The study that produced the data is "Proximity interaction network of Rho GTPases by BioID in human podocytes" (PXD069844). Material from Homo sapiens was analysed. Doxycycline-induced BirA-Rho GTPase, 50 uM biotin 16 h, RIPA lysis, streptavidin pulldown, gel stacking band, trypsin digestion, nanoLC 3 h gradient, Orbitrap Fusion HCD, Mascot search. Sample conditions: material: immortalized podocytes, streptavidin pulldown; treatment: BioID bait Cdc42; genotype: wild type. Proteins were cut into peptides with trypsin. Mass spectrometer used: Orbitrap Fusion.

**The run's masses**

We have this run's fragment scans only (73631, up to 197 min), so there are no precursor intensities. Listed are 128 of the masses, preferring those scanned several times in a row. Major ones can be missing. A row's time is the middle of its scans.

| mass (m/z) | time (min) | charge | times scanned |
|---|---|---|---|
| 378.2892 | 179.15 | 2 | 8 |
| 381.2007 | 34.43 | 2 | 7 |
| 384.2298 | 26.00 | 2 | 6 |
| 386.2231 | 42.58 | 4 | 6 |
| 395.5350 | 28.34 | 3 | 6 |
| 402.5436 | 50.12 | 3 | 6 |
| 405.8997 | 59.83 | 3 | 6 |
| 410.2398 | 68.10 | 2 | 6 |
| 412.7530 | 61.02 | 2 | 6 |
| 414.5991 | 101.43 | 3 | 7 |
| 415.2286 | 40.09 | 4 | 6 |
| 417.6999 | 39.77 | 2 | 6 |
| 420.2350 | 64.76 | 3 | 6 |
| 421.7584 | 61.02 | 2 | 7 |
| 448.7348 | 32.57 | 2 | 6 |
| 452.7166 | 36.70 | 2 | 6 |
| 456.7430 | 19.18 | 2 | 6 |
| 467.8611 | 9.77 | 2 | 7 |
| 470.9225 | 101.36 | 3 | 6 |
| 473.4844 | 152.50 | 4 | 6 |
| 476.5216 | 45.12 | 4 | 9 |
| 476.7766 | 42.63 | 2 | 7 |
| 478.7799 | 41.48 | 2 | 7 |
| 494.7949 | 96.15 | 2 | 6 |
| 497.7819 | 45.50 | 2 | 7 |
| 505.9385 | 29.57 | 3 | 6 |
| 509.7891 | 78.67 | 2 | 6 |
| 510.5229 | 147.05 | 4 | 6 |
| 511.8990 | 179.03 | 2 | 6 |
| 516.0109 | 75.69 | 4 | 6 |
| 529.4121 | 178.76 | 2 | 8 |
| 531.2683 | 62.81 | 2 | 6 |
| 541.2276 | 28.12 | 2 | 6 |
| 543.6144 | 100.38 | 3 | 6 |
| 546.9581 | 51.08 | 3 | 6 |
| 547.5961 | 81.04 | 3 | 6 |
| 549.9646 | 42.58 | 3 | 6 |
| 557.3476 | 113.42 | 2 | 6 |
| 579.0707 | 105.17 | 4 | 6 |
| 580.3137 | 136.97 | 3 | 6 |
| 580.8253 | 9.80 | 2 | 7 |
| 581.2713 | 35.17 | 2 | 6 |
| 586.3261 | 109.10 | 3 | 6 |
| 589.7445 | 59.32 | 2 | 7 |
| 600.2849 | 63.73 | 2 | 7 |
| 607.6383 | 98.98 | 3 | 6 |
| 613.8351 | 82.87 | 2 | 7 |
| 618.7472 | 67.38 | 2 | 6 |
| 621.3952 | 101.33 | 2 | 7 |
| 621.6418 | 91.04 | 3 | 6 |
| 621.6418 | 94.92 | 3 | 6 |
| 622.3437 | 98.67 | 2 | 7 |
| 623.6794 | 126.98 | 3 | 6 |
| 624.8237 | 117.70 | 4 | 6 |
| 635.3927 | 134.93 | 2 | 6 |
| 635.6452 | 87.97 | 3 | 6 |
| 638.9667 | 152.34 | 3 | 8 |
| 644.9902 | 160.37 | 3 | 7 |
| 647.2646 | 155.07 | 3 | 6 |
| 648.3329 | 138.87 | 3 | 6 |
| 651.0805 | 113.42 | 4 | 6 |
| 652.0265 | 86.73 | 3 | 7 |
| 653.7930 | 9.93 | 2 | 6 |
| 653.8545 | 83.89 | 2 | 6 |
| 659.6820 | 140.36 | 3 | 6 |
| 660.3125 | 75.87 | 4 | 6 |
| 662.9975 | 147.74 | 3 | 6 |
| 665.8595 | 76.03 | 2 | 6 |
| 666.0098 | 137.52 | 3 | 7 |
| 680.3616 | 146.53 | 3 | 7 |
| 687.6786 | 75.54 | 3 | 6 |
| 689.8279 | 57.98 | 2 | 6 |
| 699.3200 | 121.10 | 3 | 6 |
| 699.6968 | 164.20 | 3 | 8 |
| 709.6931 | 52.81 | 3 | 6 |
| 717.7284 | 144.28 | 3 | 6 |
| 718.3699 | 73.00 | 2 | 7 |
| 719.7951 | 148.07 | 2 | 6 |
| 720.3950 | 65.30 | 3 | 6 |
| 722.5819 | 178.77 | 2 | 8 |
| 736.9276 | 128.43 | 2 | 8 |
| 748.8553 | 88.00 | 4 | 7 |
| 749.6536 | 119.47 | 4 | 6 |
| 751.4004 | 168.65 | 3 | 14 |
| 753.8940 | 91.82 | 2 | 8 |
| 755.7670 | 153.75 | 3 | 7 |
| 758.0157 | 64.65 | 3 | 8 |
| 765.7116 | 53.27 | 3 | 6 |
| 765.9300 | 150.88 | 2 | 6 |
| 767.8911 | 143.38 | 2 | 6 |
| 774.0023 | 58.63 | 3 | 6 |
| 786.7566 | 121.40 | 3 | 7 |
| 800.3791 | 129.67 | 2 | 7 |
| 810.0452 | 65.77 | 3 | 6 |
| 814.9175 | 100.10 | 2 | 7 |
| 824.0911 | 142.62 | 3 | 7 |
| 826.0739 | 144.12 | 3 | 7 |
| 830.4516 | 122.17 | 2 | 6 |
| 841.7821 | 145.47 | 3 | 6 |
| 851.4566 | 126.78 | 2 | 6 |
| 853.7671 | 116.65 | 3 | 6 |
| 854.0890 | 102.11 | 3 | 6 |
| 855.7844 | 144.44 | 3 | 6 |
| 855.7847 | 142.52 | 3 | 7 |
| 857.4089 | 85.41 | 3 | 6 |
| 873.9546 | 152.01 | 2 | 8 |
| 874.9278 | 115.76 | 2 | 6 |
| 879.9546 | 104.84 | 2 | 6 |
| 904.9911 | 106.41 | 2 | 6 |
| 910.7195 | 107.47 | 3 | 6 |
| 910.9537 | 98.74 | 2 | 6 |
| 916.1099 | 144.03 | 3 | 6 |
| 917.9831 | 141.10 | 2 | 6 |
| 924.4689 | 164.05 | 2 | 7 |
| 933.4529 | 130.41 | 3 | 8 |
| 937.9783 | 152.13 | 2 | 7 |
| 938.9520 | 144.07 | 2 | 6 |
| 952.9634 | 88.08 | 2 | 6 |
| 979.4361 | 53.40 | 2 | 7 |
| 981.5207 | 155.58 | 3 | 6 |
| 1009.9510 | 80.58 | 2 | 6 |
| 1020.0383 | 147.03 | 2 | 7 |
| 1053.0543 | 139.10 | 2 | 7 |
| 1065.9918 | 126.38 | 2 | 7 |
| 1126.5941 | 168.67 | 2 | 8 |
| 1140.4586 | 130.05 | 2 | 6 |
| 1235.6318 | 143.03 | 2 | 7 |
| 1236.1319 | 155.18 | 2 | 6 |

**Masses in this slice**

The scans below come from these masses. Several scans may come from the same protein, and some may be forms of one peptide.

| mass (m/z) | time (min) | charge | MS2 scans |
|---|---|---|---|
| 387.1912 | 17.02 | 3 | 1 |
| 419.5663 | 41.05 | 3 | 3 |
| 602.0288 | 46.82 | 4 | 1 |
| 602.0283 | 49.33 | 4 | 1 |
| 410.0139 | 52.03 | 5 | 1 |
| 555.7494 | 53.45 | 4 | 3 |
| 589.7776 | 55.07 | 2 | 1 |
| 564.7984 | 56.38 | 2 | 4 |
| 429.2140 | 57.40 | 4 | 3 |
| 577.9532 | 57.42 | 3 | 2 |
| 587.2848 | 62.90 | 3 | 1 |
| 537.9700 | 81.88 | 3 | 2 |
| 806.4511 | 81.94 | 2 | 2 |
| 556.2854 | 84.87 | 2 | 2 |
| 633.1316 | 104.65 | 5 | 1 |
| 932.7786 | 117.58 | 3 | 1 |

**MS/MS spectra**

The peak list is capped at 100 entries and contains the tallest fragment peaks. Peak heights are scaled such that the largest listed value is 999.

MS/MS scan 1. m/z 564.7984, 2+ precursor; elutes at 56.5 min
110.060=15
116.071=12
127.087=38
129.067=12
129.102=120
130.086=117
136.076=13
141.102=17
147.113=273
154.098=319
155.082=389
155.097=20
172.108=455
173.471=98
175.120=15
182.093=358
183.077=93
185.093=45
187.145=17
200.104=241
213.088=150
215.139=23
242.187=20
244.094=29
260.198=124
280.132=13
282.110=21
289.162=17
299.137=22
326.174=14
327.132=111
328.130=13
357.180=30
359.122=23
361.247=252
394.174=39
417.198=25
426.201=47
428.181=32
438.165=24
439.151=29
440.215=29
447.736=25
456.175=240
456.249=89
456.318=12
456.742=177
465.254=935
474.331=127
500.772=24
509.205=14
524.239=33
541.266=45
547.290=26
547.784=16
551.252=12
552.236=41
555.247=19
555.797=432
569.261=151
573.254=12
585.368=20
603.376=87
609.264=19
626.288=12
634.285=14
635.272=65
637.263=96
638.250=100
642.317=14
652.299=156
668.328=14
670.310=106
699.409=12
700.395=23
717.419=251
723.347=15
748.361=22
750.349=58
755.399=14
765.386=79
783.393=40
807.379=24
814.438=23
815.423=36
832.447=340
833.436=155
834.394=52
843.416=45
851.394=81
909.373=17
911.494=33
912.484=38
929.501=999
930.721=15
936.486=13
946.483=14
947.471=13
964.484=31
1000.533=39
Marked peaks: 929.501 y8+; 465.254 y8++; 172.108 a2+; 555.797 precursor-H2O++; 182.093 b2-H2O+; 832.447 y7+; 147.113 y1+; 361.247 y3+; 717.419 y6+; 200.104 b2+; 456.175 int(PDNE); 456.742 y8-NH3++; 569.261 int(PDNEI); 213.088 int(PD); 474.331 y4+; 260.198 y2+; 129.102 y1-H2O+; 130.086 y1-NH3+; 327.132 int(PDN); 670.310 int(PDNEIT); 638.250 b6-NH3+; 637.263 b6-H2O+; 183.077 b2-NH3+; 456.249 y8-H2O++; 603.376 y5+; 851.394 b8-H2O+; 750.349 b7-H2O+; 185.093 int(PD-CO); 394.174 b4-H2O+; 1000.533 y9+; 815.423 y7-NH3+; 911.494 y8-H2O+; 964.484 b9-H2O+; 357.180 int(NEI); 244.094 int(NE); 500.772 y9++; 814.438 y7-H2O+; 700.395 y6-NH3+; 359.122 int(DNE); 215.139 int(IT); 242.187 y2-H2O+; 585.368 y5-H2O+; 187.145 int(IT-CO); 509.205 b5-NH3+; 280.132 b3-NH3+; 699.409 y6-H2O+; 456.318 y4-H2O+
Rank 1: QAPDNEITIK
Estimated confidence: 0.99
Close rivals: none close
From: Cell growth-regulating nucleolar protein (LYAR, Q9NX58)

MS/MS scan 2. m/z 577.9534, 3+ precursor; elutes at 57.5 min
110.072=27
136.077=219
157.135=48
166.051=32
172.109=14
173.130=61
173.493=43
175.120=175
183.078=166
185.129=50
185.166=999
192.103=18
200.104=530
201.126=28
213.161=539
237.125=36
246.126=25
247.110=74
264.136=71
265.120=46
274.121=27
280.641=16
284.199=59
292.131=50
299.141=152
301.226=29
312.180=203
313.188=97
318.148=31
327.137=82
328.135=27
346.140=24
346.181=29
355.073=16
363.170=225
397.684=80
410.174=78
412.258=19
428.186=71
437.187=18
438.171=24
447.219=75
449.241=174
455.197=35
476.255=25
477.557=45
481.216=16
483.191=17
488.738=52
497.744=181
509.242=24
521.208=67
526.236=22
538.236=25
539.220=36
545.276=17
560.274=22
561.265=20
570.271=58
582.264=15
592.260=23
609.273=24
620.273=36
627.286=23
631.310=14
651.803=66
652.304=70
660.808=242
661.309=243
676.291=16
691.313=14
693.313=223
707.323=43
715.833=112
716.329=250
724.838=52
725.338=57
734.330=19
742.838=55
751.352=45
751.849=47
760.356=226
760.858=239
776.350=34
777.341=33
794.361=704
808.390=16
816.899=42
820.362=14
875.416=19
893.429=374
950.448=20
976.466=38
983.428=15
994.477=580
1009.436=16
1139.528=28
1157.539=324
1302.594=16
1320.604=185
Marked peaks: 185.166 a2+; 794.361 y6+; 994.477 y8+; 213.161 b2+; 200.104 int(AQ); 893.429 y7+; 1157.539 y9+; 716.329 y11-NH3++; 661.309 y10++ isotope; 660.808 y10++; 760.858 y12++ isotope; 760.356 y12++; 363.170 int(AQY); 693.313 y5+; 136.077 Y immonium; 312.180 y2+; 1320.604 y10+; 497.744 y8++; 175.120 y1+; 449.241 y3+; 299.141 int(YY-CO); 715.833 y11-H2O++; 313.188 int(LAQ); 327.137 int(YY); 397.684 y6++; 410.174 int(YYT-H2O); 447.219 y7++; 247.110 int(YT-H2O); 264.136 int(QY-CO); 428.186 int(YYT); 652.304 y10-H2O++ isotope; 651.803 y10-H2O++; 173.130 int(TV-CO); 284.199 b3+; 570.271 y9-H2O++; 725.338 y11++ isotope; 488.738 y8-H2O++; 724.838 y11++; 185.129 int(LA); 292.131 int(QY); 157.135 int(LA-CO); 751.849 y12-NH3++; 265.120 int(YT); 751.352 y12-H2O++; 816.899 y13++; 976.466 y8-H2O+; 237.125 int(YT-CO); 455.197 int(QYY); 776.350 y6-H2O+; 777.341 y6-NH3+; 201.126 int(TV); 1139.528 y9-H2O+; 110.072 H immonium; 476.255 int(LAQY); 560.274 y4-H2O+; 526.236 int(AQYY); 875.416 y7-H2O+; 412.258 b4+; 483.191 int(TDEH); 808.390 y13-NH3++; 1302.594 y10-H2O+; 676.291 y5-NH3+; 280.641 y4-H2O++; 172.109 int(AQ-CO)
Rank 1: VLAQYYTVTDEHHR
Estimated confidence: 0.99
Close rivals: none close
From: Cell growth-regulating nucleolar protein (LYAR, Q9NX58)

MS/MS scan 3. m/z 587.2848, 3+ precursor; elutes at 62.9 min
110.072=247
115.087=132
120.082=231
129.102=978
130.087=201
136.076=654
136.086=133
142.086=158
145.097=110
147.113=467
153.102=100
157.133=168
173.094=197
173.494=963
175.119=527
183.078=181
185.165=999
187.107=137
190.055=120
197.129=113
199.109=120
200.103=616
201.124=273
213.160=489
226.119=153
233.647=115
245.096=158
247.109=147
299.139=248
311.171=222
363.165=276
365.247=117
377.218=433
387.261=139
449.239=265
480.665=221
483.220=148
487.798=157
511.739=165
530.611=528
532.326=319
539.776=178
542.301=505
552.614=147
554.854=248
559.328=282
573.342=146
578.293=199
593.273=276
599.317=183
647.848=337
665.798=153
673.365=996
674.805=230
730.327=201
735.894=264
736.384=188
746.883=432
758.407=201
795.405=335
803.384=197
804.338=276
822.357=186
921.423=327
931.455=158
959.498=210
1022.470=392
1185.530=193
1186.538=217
Relative to scan 2, this peptide measures about 27.99 Da heavier. The peaks in common include that scan's b2+, y1+ and y3+. Moved by the same mass, divided by the ion's charge: scan 2's y6+ to 822.357, y7+ to 921.423, y8+ to 1022.470, y8++ to 511.739, y9+ to 1185.530.
Marked peaks: 185.165 a2+; 136.076 Y immonium; 175.119 y1+; 213.160 b2+; 1022.470 y8+; 921.423 y7+; 593.273 y9++; 804.338 y6-H2O+; 449.239 y3+; 110.072 H immonium; 674.805 y10++; 1186.538 y9+ isotope; 730.327 y11-NH3++; 578.293 y4+; 1185.530 y9+; 822.357 y6+; 511.739 y8++; 665.798 y10-H2O++
Rank 1: VLAQYYTVT[Formyl]DEHHR
Estimated confidence: 0.85
Close rivals: none close
From: Cell growth-regulating nucleolar protein (LYAR, Q9NX58)

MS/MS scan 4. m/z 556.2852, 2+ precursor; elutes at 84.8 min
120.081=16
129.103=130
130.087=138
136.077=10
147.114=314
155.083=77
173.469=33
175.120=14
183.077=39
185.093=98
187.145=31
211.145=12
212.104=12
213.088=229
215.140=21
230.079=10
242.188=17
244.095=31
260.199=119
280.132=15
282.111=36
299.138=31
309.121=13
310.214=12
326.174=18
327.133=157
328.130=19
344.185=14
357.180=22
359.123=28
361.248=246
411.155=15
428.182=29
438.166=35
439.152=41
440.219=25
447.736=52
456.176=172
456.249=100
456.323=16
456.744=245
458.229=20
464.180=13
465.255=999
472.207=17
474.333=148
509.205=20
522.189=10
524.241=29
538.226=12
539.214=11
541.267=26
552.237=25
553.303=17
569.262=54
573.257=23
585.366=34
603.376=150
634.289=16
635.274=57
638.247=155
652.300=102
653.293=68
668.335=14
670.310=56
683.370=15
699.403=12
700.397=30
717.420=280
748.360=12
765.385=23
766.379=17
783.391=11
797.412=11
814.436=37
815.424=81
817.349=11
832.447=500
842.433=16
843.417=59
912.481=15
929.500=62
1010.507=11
Against scan 1, the neutral mass is about 17.03 Da lighter. Shared peaks include that scan's y2+, y3+, y4+, y5+, y6+, y7+, y8+ and y8++. Shifted by that mass: that scan's b2+ to 183.077.
Marked peaks: 465.255 y8++; 832.447 y7+; 147.114 y1+; 717.420 y6+; 361.248 y3+; 456.744 y8-NH3++; 213.088 int(PD); 456.176 int(PDNE); 327.133 int(PDN); 638.247 b6+; 603.376 y5+; 474.333 y4+; 130.087 y1-NH3+; 129.103 y1-H2O+; 260.199 y2+; 456.249 y8-H2O++; 185.093 int(PD-CO); 815.424 y7-NH3+; 155.083 a2+; 929.500 y8+; 670.310 int(PDNEIT); 569.262 int(PDNEI); 183.077 b2+; 814.436 y7-H2O+; 585.366 y5-H2O+; 187.145 int(IT-CO); 244.095 int(NE); 700.397 y6-NH3+; 359.123 int(DNE); 357.180 int(NEI); 215.140 int(IT); 509.205 b5+; 458.229 int(NEIT); 326.174 int(EIT-H2O); 242.188 y2-H2O+; 472.207 int(DNEI); 456.323 y4-H2O+; 280.132 b3+; 912.481 y8-NH3+; 344.185 int(EIT); 699.403 y6-H2O+; 230.079 int(DN)
Rank 1: [Gln->pyro-Glu]-QAPDNEITIK
Estimated confidence: 0.99
Close rivals: none close
From: Cell growth-regulating nucleolar protein (LYAR, Q9NX58)

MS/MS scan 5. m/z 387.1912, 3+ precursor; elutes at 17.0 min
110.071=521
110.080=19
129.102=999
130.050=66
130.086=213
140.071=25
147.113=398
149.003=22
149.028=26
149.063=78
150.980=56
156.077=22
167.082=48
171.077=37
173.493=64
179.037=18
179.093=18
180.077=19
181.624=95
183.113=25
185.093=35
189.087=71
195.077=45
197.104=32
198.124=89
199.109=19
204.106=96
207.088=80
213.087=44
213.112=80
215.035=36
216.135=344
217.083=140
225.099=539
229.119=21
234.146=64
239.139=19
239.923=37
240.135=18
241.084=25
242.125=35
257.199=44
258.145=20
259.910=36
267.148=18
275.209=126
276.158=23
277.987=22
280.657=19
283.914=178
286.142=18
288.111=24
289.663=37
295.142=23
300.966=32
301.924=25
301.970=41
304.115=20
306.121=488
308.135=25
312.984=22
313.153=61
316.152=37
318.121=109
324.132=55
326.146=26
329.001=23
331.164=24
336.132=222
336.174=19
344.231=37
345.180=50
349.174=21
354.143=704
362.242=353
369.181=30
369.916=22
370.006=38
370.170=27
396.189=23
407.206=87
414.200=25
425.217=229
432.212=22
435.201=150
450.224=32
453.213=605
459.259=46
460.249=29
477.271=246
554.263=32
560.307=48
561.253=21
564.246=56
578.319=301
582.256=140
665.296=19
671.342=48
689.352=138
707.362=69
Marked peaks: 129.102 y1-H2O+; 354.143 b3+; 453.213 b4+; 225.099 b2+; 110.071 H immonium; 147.113 y1+; 362.242 y3+; 216.135 int(SK); 578.319 y5+; 477.271 y4+; 425.217 a4+; 336.132 b3-H2O+; 130.086 y1-NH3+; 435.201 b4-H2O+; 217.083 int(SE); 582.256 b5+; 689.352 y6-H2O+; 275.209 y2+; 181.624 y3++; 198.124 int(SK-H2O); 207.088 b2-H2O+; 189.087 int(SE-CO); 707.362 y6+; 313.153 int(DSK-H2O); 564.246 b5-H2O+; 345.180 y6-H2O++; 560.307 y5-H2O+; 459.259 y4-H2O+; 257.199 y2-H2O+; 316.152 int(SEV); 289.663 y5++; 344.231 y3-H2O+; 197.104 a2+; 554.263 a5+; 326.146 a3+; 331.164 int(DSK); 432.212 int(TDSK); 229.119 int(EV); 304.115 int(TDS); 280.657 y5-H2O++; 239.139 y4++; 665.296 b6-H2O+
Rank 1: HSEVETDSKK
Estimated confidence: 0.99
Close rivals: none close
From: Cell growth-regulating nucleolar protein (LYAR, Q9NX58)

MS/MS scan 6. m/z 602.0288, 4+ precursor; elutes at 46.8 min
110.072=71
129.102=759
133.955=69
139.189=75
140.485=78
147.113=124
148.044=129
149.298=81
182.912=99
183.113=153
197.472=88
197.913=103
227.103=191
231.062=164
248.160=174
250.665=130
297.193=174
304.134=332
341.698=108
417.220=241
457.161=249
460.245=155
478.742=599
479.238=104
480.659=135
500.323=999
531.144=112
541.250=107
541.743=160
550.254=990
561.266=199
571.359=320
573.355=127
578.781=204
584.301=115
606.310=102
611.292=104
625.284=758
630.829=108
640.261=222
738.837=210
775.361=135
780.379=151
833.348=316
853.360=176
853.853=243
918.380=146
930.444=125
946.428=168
Marked peaks: 500.323 y5+; 129.102 y1-H2O+; 625.284 b11++; 304.134 b2+; 571.359 y6+; 457.161 int(PEDD); 417.220 b3+; 578.781 y11++; 853.360 b15++; 297.193 int(PAK); 946.428 y18++; 780.379 b6+; 250.665 y5++; 148.044 a1+; 147.113 y1+; 341.698 y7-H2O++; 110.072 H immonium
Rank 1: [Formyl]-M[Oxidation]KLPEHPEGGEPEDDEAPAKGK
Estimated confidence: 0.40
Close rivals: none close
From: Cell growth-regulating nucleolar protein (LYAR, Q9NX58), if the peptide is right

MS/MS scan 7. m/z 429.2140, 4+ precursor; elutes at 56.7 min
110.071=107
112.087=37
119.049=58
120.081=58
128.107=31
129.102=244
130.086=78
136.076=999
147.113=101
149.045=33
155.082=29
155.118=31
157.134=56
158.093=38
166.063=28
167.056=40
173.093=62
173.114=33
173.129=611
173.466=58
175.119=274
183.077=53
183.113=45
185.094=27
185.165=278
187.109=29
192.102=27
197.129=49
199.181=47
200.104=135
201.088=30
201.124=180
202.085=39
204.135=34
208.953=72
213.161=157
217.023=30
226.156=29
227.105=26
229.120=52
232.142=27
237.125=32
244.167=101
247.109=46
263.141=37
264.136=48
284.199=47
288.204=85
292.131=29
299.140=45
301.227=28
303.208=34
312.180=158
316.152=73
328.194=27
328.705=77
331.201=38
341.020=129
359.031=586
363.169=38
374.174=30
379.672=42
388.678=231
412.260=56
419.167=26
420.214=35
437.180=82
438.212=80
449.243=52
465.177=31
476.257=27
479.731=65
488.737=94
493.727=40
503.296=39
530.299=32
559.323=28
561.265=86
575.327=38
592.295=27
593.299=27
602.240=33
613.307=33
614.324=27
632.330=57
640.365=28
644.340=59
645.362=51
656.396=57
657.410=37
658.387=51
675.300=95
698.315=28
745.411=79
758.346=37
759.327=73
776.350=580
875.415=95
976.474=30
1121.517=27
Relative to scan 2, this peptide measures about 18.01 Da lighter. The peaks in common include scan 2's b2+, b3+, b4+, y1+, y2+ and y3+. Shifted by that mass, divided by the ion's charge: that scan's y5+ to 675.300, y6+ to 776.350, y6++ to 388.678, y7+ to 875.415, y7++ to 438.212.
Marked peaks: 136.076 Y immonium; 173.129 int(TV-CO); 776.350 y6+; 185.165 a2+; 175.119 y1+; 388.678 y6++; 201.124 int(TV); 312.180 y2+; 213.161 b2+; 200.104 int(AQ); 110.071 H immonium; 675.300 y5+; 875.415 y7+; 488.737 y8++; 561.265 y9-H2O++; 438.212 y7++; 759.327 y6-NH3+; 479.731 y8-H2O++; 412.260 b4+; 449.243 y3+; 264.136 int(QY-CO); 284.199 b3+; 183.113 int(TV-H2O); 379.672 y6-H2O++; 363.169 int(AQY); 158.093 y1-NH3+; 575.327 b5+; 758.346 y6-H2O+; 112.087 R-NH3 immonium; 465.177 int(TD[Dehydrated]EH); 976.474 y8+; 292.131 int(QY); 476.257 int(LAQY); 1121.517 y9-H2O+
Rank 1: VLAQYYTVTD[Dehydrated]EHHR
Estimated confidence: 0.80
Close rivals: VLAQYYTVT[Dehydrated]DEHHR (prob. 0.05)
The fragments leave the site open.
From: Cell growth-regulating nucleolar protein (LYAR, Q9NX58)

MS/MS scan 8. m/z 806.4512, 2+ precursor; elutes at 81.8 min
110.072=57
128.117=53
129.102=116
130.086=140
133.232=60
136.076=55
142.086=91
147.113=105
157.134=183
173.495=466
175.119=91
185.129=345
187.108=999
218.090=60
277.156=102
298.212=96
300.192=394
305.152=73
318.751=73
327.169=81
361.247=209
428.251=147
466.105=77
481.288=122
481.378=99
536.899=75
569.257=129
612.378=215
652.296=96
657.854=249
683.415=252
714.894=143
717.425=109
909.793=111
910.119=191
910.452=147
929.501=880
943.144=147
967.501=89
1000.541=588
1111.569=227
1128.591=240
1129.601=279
Compared with scan 1, this peptide measures about 483.31 Da heavier. Shared peaks include scan 1's y1+, y3+, y6+, y8+ and y9+. Shifted by that mass: scan 1's b2+ to 683.415 (b6+ here).
Marked peaks: 929.501 y8+; 1000.541 y9+; 300.192 int(LK[Carboxymethyl]); 185.129 b2+; 1129.601 y10+ isotope; 683.415 b6+; 657.854 y11++; 1128.591 y10+; 1111.569 y10-NH3+; 612.378 b5+; 361.247 y3+; 157.134 a2+; 428.251 int(LK[Carboxymethyl]Q); 130.086 y1-NH3+; 569.257 int(PDNEI); 129.102 y1-H2O+; 717.425 y6+; 147.113 y1+; 298.212 b3+
Rank 1: AILK[Carboxymethyl]QAPDNEITIK
Estimated confidence: 0.75
Close rivals: none close
From: Cell growth-regulating nucleolar protein (LYAR, Q9NX58), if the peptide is right

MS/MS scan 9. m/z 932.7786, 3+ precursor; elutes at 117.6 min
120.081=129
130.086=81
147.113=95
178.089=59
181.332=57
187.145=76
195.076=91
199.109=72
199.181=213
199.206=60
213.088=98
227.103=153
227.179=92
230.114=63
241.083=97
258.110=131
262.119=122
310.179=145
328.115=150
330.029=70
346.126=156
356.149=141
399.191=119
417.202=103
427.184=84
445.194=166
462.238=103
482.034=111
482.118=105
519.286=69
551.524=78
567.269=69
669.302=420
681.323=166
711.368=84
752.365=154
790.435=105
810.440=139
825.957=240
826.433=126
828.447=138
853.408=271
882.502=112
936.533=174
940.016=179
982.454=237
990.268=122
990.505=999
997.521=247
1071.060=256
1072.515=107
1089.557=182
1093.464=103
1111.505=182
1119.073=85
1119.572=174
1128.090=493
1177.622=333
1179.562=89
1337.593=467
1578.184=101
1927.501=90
Marked peaks: 1337.593 y11+; 669.302 y11++; 853.408 y7+; 982.454 y8+; 199.181 a2+; 1089.557 b11+; 1111.505 y9+; 681.323 y5+; 752.365 y6+; 310.179 y2+; 356.149 int(EPE); 810.440 b9-H2O+; 828.447 b9+; 120.081 F immonium; 462.238 int(TVFN); 147.113 y1+; 227.179 b2+; 711.368 b8-H2O+; 130.086 y1-NH3+
Rank 1: LLGADSATVFNIQEPEEETANQEYK
Estimated confidence: 0.99
Close rivals: none close
From: Palladin (PALLD, Q8WX93)

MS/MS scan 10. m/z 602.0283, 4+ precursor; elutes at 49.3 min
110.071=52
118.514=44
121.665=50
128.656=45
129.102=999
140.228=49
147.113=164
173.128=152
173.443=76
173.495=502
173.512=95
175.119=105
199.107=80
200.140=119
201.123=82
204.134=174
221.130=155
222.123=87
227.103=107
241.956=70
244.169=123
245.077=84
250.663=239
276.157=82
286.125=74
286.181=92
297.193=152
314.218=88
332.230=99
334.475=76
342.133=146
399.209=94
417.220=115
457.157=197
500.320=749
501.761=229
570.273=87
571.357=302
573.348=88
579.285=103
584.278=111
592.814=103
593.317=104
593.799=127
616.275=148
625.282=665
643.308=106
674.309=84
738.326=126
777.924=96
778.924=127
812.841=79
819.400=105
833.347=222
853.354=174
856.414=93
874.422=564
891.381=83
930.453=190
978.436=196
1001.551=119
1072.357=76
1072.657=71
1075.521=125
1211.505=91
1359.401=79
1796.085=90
Marked peaks: 129.102 y1-H2O+; 500.320 y5+; 625.282 b11++; 571.357 y6+; 250.663 y5++; 457.157 int(PEDD); 930.453 y9+; 853.354 b15++; 204.134 y2+; 147.113 y1+; 297.193 int(PAK); 616.275 b11-H2O++; 342.133 int(PED); 738.326 b13++; 417.220 b3+; 643.308 b5+; 332.230 y3+; 399.209 b3-H2O+; 286.181 y6++; 314.218 y3-H2O+; 286.125 b2-H2O+; 110.071 H immonium
Rank 1: [Formyl]-M[Oxidation]KLPEHPEGGEPEDDEAPAKGK
Estimated confidence: 0.40
Close rivals: none close
From: Cell growth-regulating nucleolar protein (LYAR, Q9NX58), if the peptide is right

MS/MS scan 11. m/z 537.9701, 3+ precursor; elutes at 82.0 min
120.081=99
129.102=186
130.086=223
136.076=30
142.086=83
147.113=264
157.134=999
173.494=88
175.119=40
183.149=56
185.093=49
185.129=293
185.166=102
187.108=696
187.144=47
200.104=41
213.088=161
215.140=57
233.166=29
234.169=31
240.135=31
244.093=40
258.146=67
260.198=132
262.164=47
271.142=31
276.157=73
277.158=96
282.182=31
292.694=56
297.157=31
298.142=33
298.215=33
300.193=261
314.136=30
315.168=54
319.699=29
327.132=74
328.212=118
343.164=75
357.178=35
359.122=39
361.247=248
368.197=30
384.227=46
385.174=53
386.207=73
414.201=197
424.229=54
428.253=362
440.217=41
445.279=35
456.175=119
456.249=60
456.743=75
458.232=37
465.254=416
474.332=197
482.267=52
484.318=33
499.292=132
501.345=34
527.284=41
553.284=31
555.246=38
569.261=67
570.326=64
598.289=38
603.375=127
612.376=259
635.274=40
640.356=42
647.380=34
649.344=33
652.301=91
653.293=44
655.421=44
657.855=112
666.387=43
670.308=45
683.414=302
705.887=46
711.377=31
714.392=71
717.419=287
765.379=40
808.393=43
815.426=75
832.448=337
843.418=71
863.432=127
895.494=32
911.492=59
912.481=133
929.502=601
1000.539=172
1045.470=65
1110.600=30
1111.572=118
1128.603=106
Against scan 1, this peptide measures about 483.31 Da heavier. The peaks in common include that scan's y3+, y4+, y5+, y6+, y7+, y8+, y8++ and y9+. Moved by the same mass: that scan's b2+ to 683.414 (b6+ here).
Marked peaks: 157.134 a2+; 929.502 y8+; 465.254 y8++; 428.253 int(LK[Carboxymethyl]Q); 832.448 y7+; 683.414 b6+; 185.129 b2+; 717.419 y6+; 147.113 y1+; 300.193 int(LK[Carboxymethyl]); 612.376 b5+; 361.247 y3+; 130.086 y1-NH3+; 474.332 y4+; 129.102 y1-H2O+; 1000.539 y9+; 213.088 int(PD); 912.481 y8-NH3+; 499.292 int(LK[Carboxymethyl]QA); 260.198 y2+; 603.375 y5+; 456.175 int(PDNE); 1111.572 y10-NH3+; 657.855 y11++; 1128.603 y10+; 456.743 y8-NH3++; 815.426 y7-NH3+; 327.132 int(PDN); 386.207 int(K[Carboxymethyl]QA); 714.392 y12++; 569.261 int(PDNEI); 456.249 y8-H2O++; 911.492 y8-H2O+; 215.140 int(IT); 315.168 int(K[Carboxymethyl]Q); 185.093 int(PD-CO); 187.144 int(IT-CO); 705.887 y12-NH3++; 670.308 int(PDNEIT); 655.421 a6+; 666.387 b6-NH3+; 200.104 int(QA); 244.093 int(NE); 359.122 int(DNE); 357.178 int(NEI); 484.318 b4+; 649.344 y11-NH3++; 298.215 b3+; 895.494 b8+; 297.157 int(QAP)
Rank 1: AILK[Carboxymethyl]QAPDNEITIK
Estimated confidence: 0.75
Close rivals: none close
From: Cell growth-regulating nucleolar protein (LYAR, Q9NX58), if the peptide is right

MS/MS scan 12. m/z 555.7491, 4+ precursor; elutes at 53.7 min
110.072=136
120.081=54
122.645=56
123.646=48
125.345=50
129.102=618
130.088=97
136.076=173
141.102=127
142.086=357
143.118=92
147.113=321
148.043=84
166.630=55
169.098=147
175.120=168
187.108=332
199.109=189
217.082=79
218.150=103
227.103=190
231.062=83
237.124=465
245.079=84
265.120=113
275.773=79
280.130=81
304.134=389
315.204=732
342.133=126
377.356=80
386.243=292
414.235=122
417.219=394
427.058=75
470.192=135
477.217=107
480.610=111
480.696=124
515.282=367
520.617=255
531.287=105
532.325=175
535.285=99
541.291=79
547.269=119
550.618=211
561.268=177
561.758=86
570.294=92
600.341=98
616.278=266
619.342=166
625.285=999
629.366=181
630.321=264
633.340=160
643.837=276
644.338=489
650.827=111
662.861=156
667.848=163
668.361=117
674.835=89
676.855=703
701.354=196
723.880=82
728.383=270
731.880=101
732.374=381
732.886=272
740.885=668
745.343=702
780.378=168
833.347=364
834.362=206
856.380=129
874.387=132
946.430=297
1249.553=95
Marked peaks: 625.285 b11++; 315.204 y3+; 745.343 y7+; 129.102 y1-H2O+; 417.219 b3+; 304.134 b2+; 515.282 y5+; 147.113 y1+; 386.243 y4+; 616.278 b11-H2O++; 630.321 y6+; 780.378 b6+; 110.072 H immonium; 470.192 int(PEGGE); 874.387 y8+; 856.380 y8-H2O+; 342.133 int(PED); 477.217 y9-H2O++; 218.150 y2+; 130.088 y1-NH3+; 1249.553 b11+; 148.043 a1+
Rank 1: [Formyl]-M[Oxidation]KLPEHPEGGEPEDDEAPAK
Estimated confidence: 0.85
Close rivals: none close
From: Cell growth-regulating nucleolar protein (LYAR, Q9NX58)

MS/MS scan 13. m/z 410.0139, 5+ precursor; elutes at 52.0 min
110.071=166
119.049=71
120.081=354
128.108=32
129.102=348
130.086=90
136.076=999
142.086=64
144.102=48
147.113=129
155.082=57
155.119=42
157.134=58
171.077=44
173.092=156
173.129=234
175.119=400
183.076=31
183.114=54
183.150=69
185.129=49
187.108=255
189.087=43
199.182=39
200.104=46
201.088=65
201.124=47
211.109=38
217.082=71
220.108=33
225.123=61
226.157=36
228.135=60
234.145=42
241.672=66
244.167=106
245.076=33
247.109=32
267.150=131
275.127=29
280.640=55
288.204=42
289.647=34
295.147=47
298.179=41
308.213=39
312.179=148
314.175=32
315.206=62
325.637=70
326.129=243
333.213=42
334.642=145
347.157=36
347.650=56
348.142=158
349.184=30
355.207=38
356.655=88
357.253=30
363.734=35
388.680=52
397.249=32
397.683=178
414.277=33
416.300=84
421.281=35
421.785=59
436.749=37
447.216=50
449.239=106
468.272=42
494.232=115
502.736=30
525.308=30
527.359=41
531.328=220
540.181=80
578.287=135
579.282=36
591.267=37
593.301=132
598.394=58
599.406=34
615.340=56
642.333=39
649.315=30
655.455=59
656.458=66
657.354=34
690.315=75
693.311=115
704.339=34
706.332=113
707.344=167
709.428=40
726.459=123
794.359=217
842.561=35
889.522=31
Marked peaks: 136.076 Y immonium; 175.119 y1+; 794.359 y6+; 397.683 y6++; 110.071 H immonium; 312.179 y2+; 578.287 y4+; 726.459 b6+; 693.311 y5+; 449.239 y3+; 315.206 b2+; 225.123 y3++; 598.394 b5+; 280.640 y4-H2O++; 388.680 y6-H2O++; 447.216 y7++; 295.147 y2-NH3+; 527.359 b4+; 298.179 b2-NH3+; 709.428 b6-NH3+; 436.749 b7-NH3++; 579.282 y9++; 347.157 y5++; 363.734 b6++; 289.647 y4++; 414.277 b3+; 397.249 b3-NH3+; 889.522 b7+
Rank 1: K[Carboxymethyl]KVLAQYYTVTDEHHR
Estimated confidence: 0.40
Close rivals: KK[Carboxymethyl]VLAQYYTVTDEHHR (prob. 0.35)
The fragments leave the site open.
From: Cell growth-regulating nucleolar protein (LYAR, Q9NX58), if the peptide is right

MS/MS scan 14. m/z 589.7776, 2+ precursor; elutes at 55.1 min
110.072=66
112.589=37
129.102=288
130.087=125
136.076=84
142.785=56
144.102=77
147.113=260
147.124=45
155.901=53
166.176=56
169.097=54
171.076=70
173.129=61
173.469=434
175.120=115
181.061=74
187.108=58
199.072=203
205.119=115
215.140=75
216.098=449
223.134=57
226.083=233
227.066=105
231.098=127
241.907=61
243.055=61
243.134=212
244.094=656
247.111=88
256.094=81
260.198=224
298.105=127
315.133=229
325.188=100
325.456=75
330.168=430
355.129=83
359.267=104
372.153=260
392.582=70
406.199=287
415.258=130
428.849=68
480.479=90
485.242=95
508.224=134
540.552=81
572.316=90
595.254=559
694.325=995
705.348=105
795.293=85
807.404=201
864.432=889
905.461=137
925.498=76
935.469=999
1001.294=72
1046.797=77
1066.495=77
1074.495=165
Marked peaks: 935.469 y9+; 694.325 y6+; 864.432 y8+; 244.094 b2+; 595.254 y5+; 216.098 a2+; 372.153 b4+; 226.083 b2-H2O+; 315.133 b3+; 807.404 y7+; 508.224 y4+; 298.105 b3-NH3+; 175.120 y1+; 227.066 b2-NH3+; 485.242 b5+; 355.129 b4-NH3+; 187.108 int(VS); 169.097 int(VS-H2O)
Rank 1: NEAGIVSC[Carboxymethyl]TAR
Estimated confidence: 0.99
Close rivals: none close
From: Palladin (PALLD, Q8WX93) (or a close relative)

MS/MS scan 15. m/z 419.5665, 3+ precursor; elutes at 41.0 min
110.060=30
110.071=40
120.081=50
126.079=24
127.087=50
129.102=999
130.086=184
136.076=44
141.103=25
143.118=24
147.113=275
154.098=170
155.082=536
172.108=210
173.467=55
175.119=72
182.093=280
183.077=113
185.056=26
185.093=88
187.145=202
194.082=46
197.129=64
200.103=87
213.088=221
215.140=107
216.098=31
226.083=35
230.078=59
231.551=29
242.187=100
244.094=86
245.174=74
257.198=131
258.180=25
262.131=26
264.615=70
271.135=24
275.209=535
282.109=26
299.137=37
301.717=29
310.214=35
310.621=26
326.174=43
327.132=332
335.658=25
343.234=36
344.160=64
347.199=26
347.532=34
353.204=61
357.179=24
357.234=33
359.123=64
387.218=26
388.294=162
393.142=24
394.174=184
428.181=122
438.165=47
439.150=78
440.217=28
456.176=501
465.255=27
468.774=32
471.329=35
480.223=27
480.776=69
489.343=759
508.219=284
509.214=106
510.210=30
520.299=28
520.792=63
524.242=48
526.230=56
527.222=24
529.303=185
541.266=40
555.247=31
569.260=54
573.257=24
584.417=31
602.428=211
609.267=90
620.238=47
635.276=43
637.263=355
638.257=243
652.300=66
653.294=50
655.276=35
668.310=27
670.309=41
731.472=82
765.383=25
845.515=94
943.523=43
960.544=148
Compared with scan 1, this peptide measures about 128.10 Da heavier. Recurring here: that scan's b2+ and y1+. Shifted by that mass: that scan's y2+ to 388.294 (y3+ here), y3+ to 489.343 (y4+ here), y4+ to 602.428 (y5+ here), y5+ to 731.472 (y6+ here), y6+ to 845.515 (y7+ here).
Marked peaks: 129.102 y1-H2O+; 489.343 y4+; 275.209 y2+; 456.176 int(PDNE); 637.263 b6-H2O+; 327.132 int(PDN); 508.219 b5-H2O+; 182.093 b2-H2O+; 147.113 y1+; 213.088 int(PD); 602.428 y5+; 172.108 a2+; 187.145 int(IT-CO); 529.303 y9++; 394.174 b4-H2O+; 130.086 y1-NH3+; 388.294 y3+; 960.544 y8+; 257.198 y2-H2O+; 183.077 b2-NH3+; 215.140 int(IT); 242.187 int(IK); 845.515 y7+; 185.093 int(PD-CO); 200.103 b2+; 244.094 int(NE); 731.472 y6+; 245.174 y4++; 480.776 y8++; 359.123 int(DNE); 197.129 int(IT-H2O); 520.792 y9-NH3++; 353.204 y9+++; 230.078 int(DN); 526.230 b5+; 569.260 int(PDNEI); 943.523 y8-NH3+; 670.309 int(PDNEIT); 343.234 int(TIK); 655.276 b6+; 226.083 int(NE-H2O); 471.329 y4-H2O+; 357.234 y6-H2O++; 216.098 int(NE-CO); 584.417 y5-H2O+; 301.717 y5++; 520.299 y9-H2O++; 258.180 y2-NH3+; 357.179 int(NEI)
Rank 1: QAPDNEITIKK
Estimated confidence: 0.99
Close rivals: none close
From: Cell growth-regulating nucleolar protein (LYAR, Q9NX58)

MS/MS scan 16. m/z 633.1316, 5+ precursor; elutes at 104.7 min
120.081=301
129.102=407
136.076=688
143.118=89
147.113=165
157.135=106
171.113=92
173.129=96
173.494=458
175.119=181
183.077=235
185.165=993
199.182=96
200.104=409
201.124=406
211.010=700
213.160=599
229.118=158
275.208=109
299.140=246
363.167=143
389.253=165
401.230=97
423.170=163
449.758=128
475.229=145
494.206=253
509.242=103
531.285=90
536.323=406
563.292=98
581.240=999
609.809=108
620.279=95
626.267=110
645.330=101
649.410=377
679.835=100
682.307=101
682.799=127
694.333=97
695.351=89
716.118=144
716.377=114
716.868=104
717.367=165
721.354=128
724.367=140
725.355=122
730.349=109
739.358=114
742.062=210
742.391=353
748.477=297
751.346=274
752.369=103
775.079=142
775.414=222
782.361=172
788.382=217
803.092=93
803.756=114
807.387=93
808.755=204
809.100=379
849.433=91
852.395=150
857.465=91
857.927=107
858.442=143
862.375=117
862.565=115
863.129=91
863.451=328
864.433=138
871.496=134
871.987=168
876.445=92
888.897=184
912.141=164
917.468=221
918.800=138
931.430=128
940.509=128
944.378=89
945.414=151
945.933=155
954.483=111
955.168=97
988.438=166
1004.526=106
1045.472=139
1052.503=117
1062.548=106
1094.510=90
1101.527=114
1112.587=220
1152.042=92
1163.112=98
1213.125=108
Marked peaks: 185.165 a2+; 136.076 Y immonium; 213.160 b2+; 129.102 y1-H2O+; 536.323 y4+; 649.410 y5+; 742.391 y18+++ isotope; 120.081 F immonium; 748.477 y6+; 775.414 y19+++ isotope; 917.468 y22+++; 1112.587 y18++; 742.062 y18+++; 808.755 y20+++; 389.253 y3+; 147.113 y1+; 363.167 int(AQY); 775.079 y19+++; 871.496 y14++; 721.354 b6-NH3+; 716.377 y12-NH3++; 275.208 y2+; 1004.526 y16++; 863.129 y21+++; 1094.510 b18++
Rank 1: VLAQYYTVTDEHHRSEEELLVIFNKK
Estimated confidence: 0.99
Close rivals: none close
From: Cell growth-regulating nucleolar protein (LYAR, Q9NX58)

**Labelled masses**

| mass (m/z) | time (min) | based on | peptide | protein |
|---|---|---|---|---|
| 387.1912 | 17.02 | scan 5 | HSEVETDSKK | LYAR |
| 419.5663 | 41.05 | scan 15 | QAPDNEITIKK | LYAR |
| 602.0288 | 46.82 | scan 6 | [Formyl]-M[Oxidation]KLPEHPEGGEPEDDEAPAKGK (only a guess) | LYAR, if the peptide is right |
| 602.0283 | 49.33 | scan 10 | [Formyl]-M[Oxidation]KLPEHPEGGEPEDDEAPAKGK (only a guess) | LYAR, if the peptide is right |
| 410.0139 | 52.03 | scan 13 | K[Carboxymethyl]KVLAQYYTVTDEHHR (only a guess) | LYAR, if the peptide is right |
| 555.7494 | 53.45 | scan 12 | [Formyl]-M[Oxidation]KLPEHPEGGEPEDDEAPAK | LYAR |
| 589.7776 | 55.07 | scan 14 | NEAGIVSC[Carboxymethyl]TAR | PALLD (or a close relative) |
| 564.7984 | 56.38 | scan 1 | QAPDNEITIK | LYAR |
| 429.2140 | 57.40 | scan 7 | VLAQYYTVTD[Dehydrated]EHHR (site uncertain) | LYAR |
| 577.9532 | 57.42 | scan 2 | VLAQYYTVTDEHHR | LYAR |
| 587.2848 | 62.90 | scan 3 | VLAQYYTVT[Formyl]DEHHR | LYAR |
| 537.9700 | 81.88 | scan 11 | AILK[Carboxymethyl]QAPDNEITIK (uncertain) | LYAR, if the peptide is right |
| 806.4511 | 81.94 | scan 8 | AILK[Carboxymethyl]QAPDNEITIK (uncertain) | LYAR, if the peptide is right |
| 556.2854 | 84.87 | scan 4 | [Gln->pyro-Glu]-QAPDNEITIK | LYAR |
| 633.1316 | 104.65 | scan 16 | VLAQYYTVTDEHHRSEEELLVIFNKK | LYAR |
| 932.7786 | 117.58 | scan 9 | LLGADSATVFNIQEPEEETANQEYK | PALLD |

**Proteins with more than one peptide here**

- Scans 1, 2, 3, 4, 5, 7, 12, 15 and 16: 6 peptides of Cell growth-regulating nucleolar protein (LYAR, Q9NX58). These scans cover residues 275-284, 287-306, 321-331 and 336-361 of its 379 residues. Scans 6, 8, 10, 11 and 13 may belong here too.
- Scans 9 and 14: 2 peptides of Palladin (PALLD, Q8WX93). These scans cover residues 936-960 and 1312-1322 of its 1383 residues. 1 of the peptides could also come from a close relative.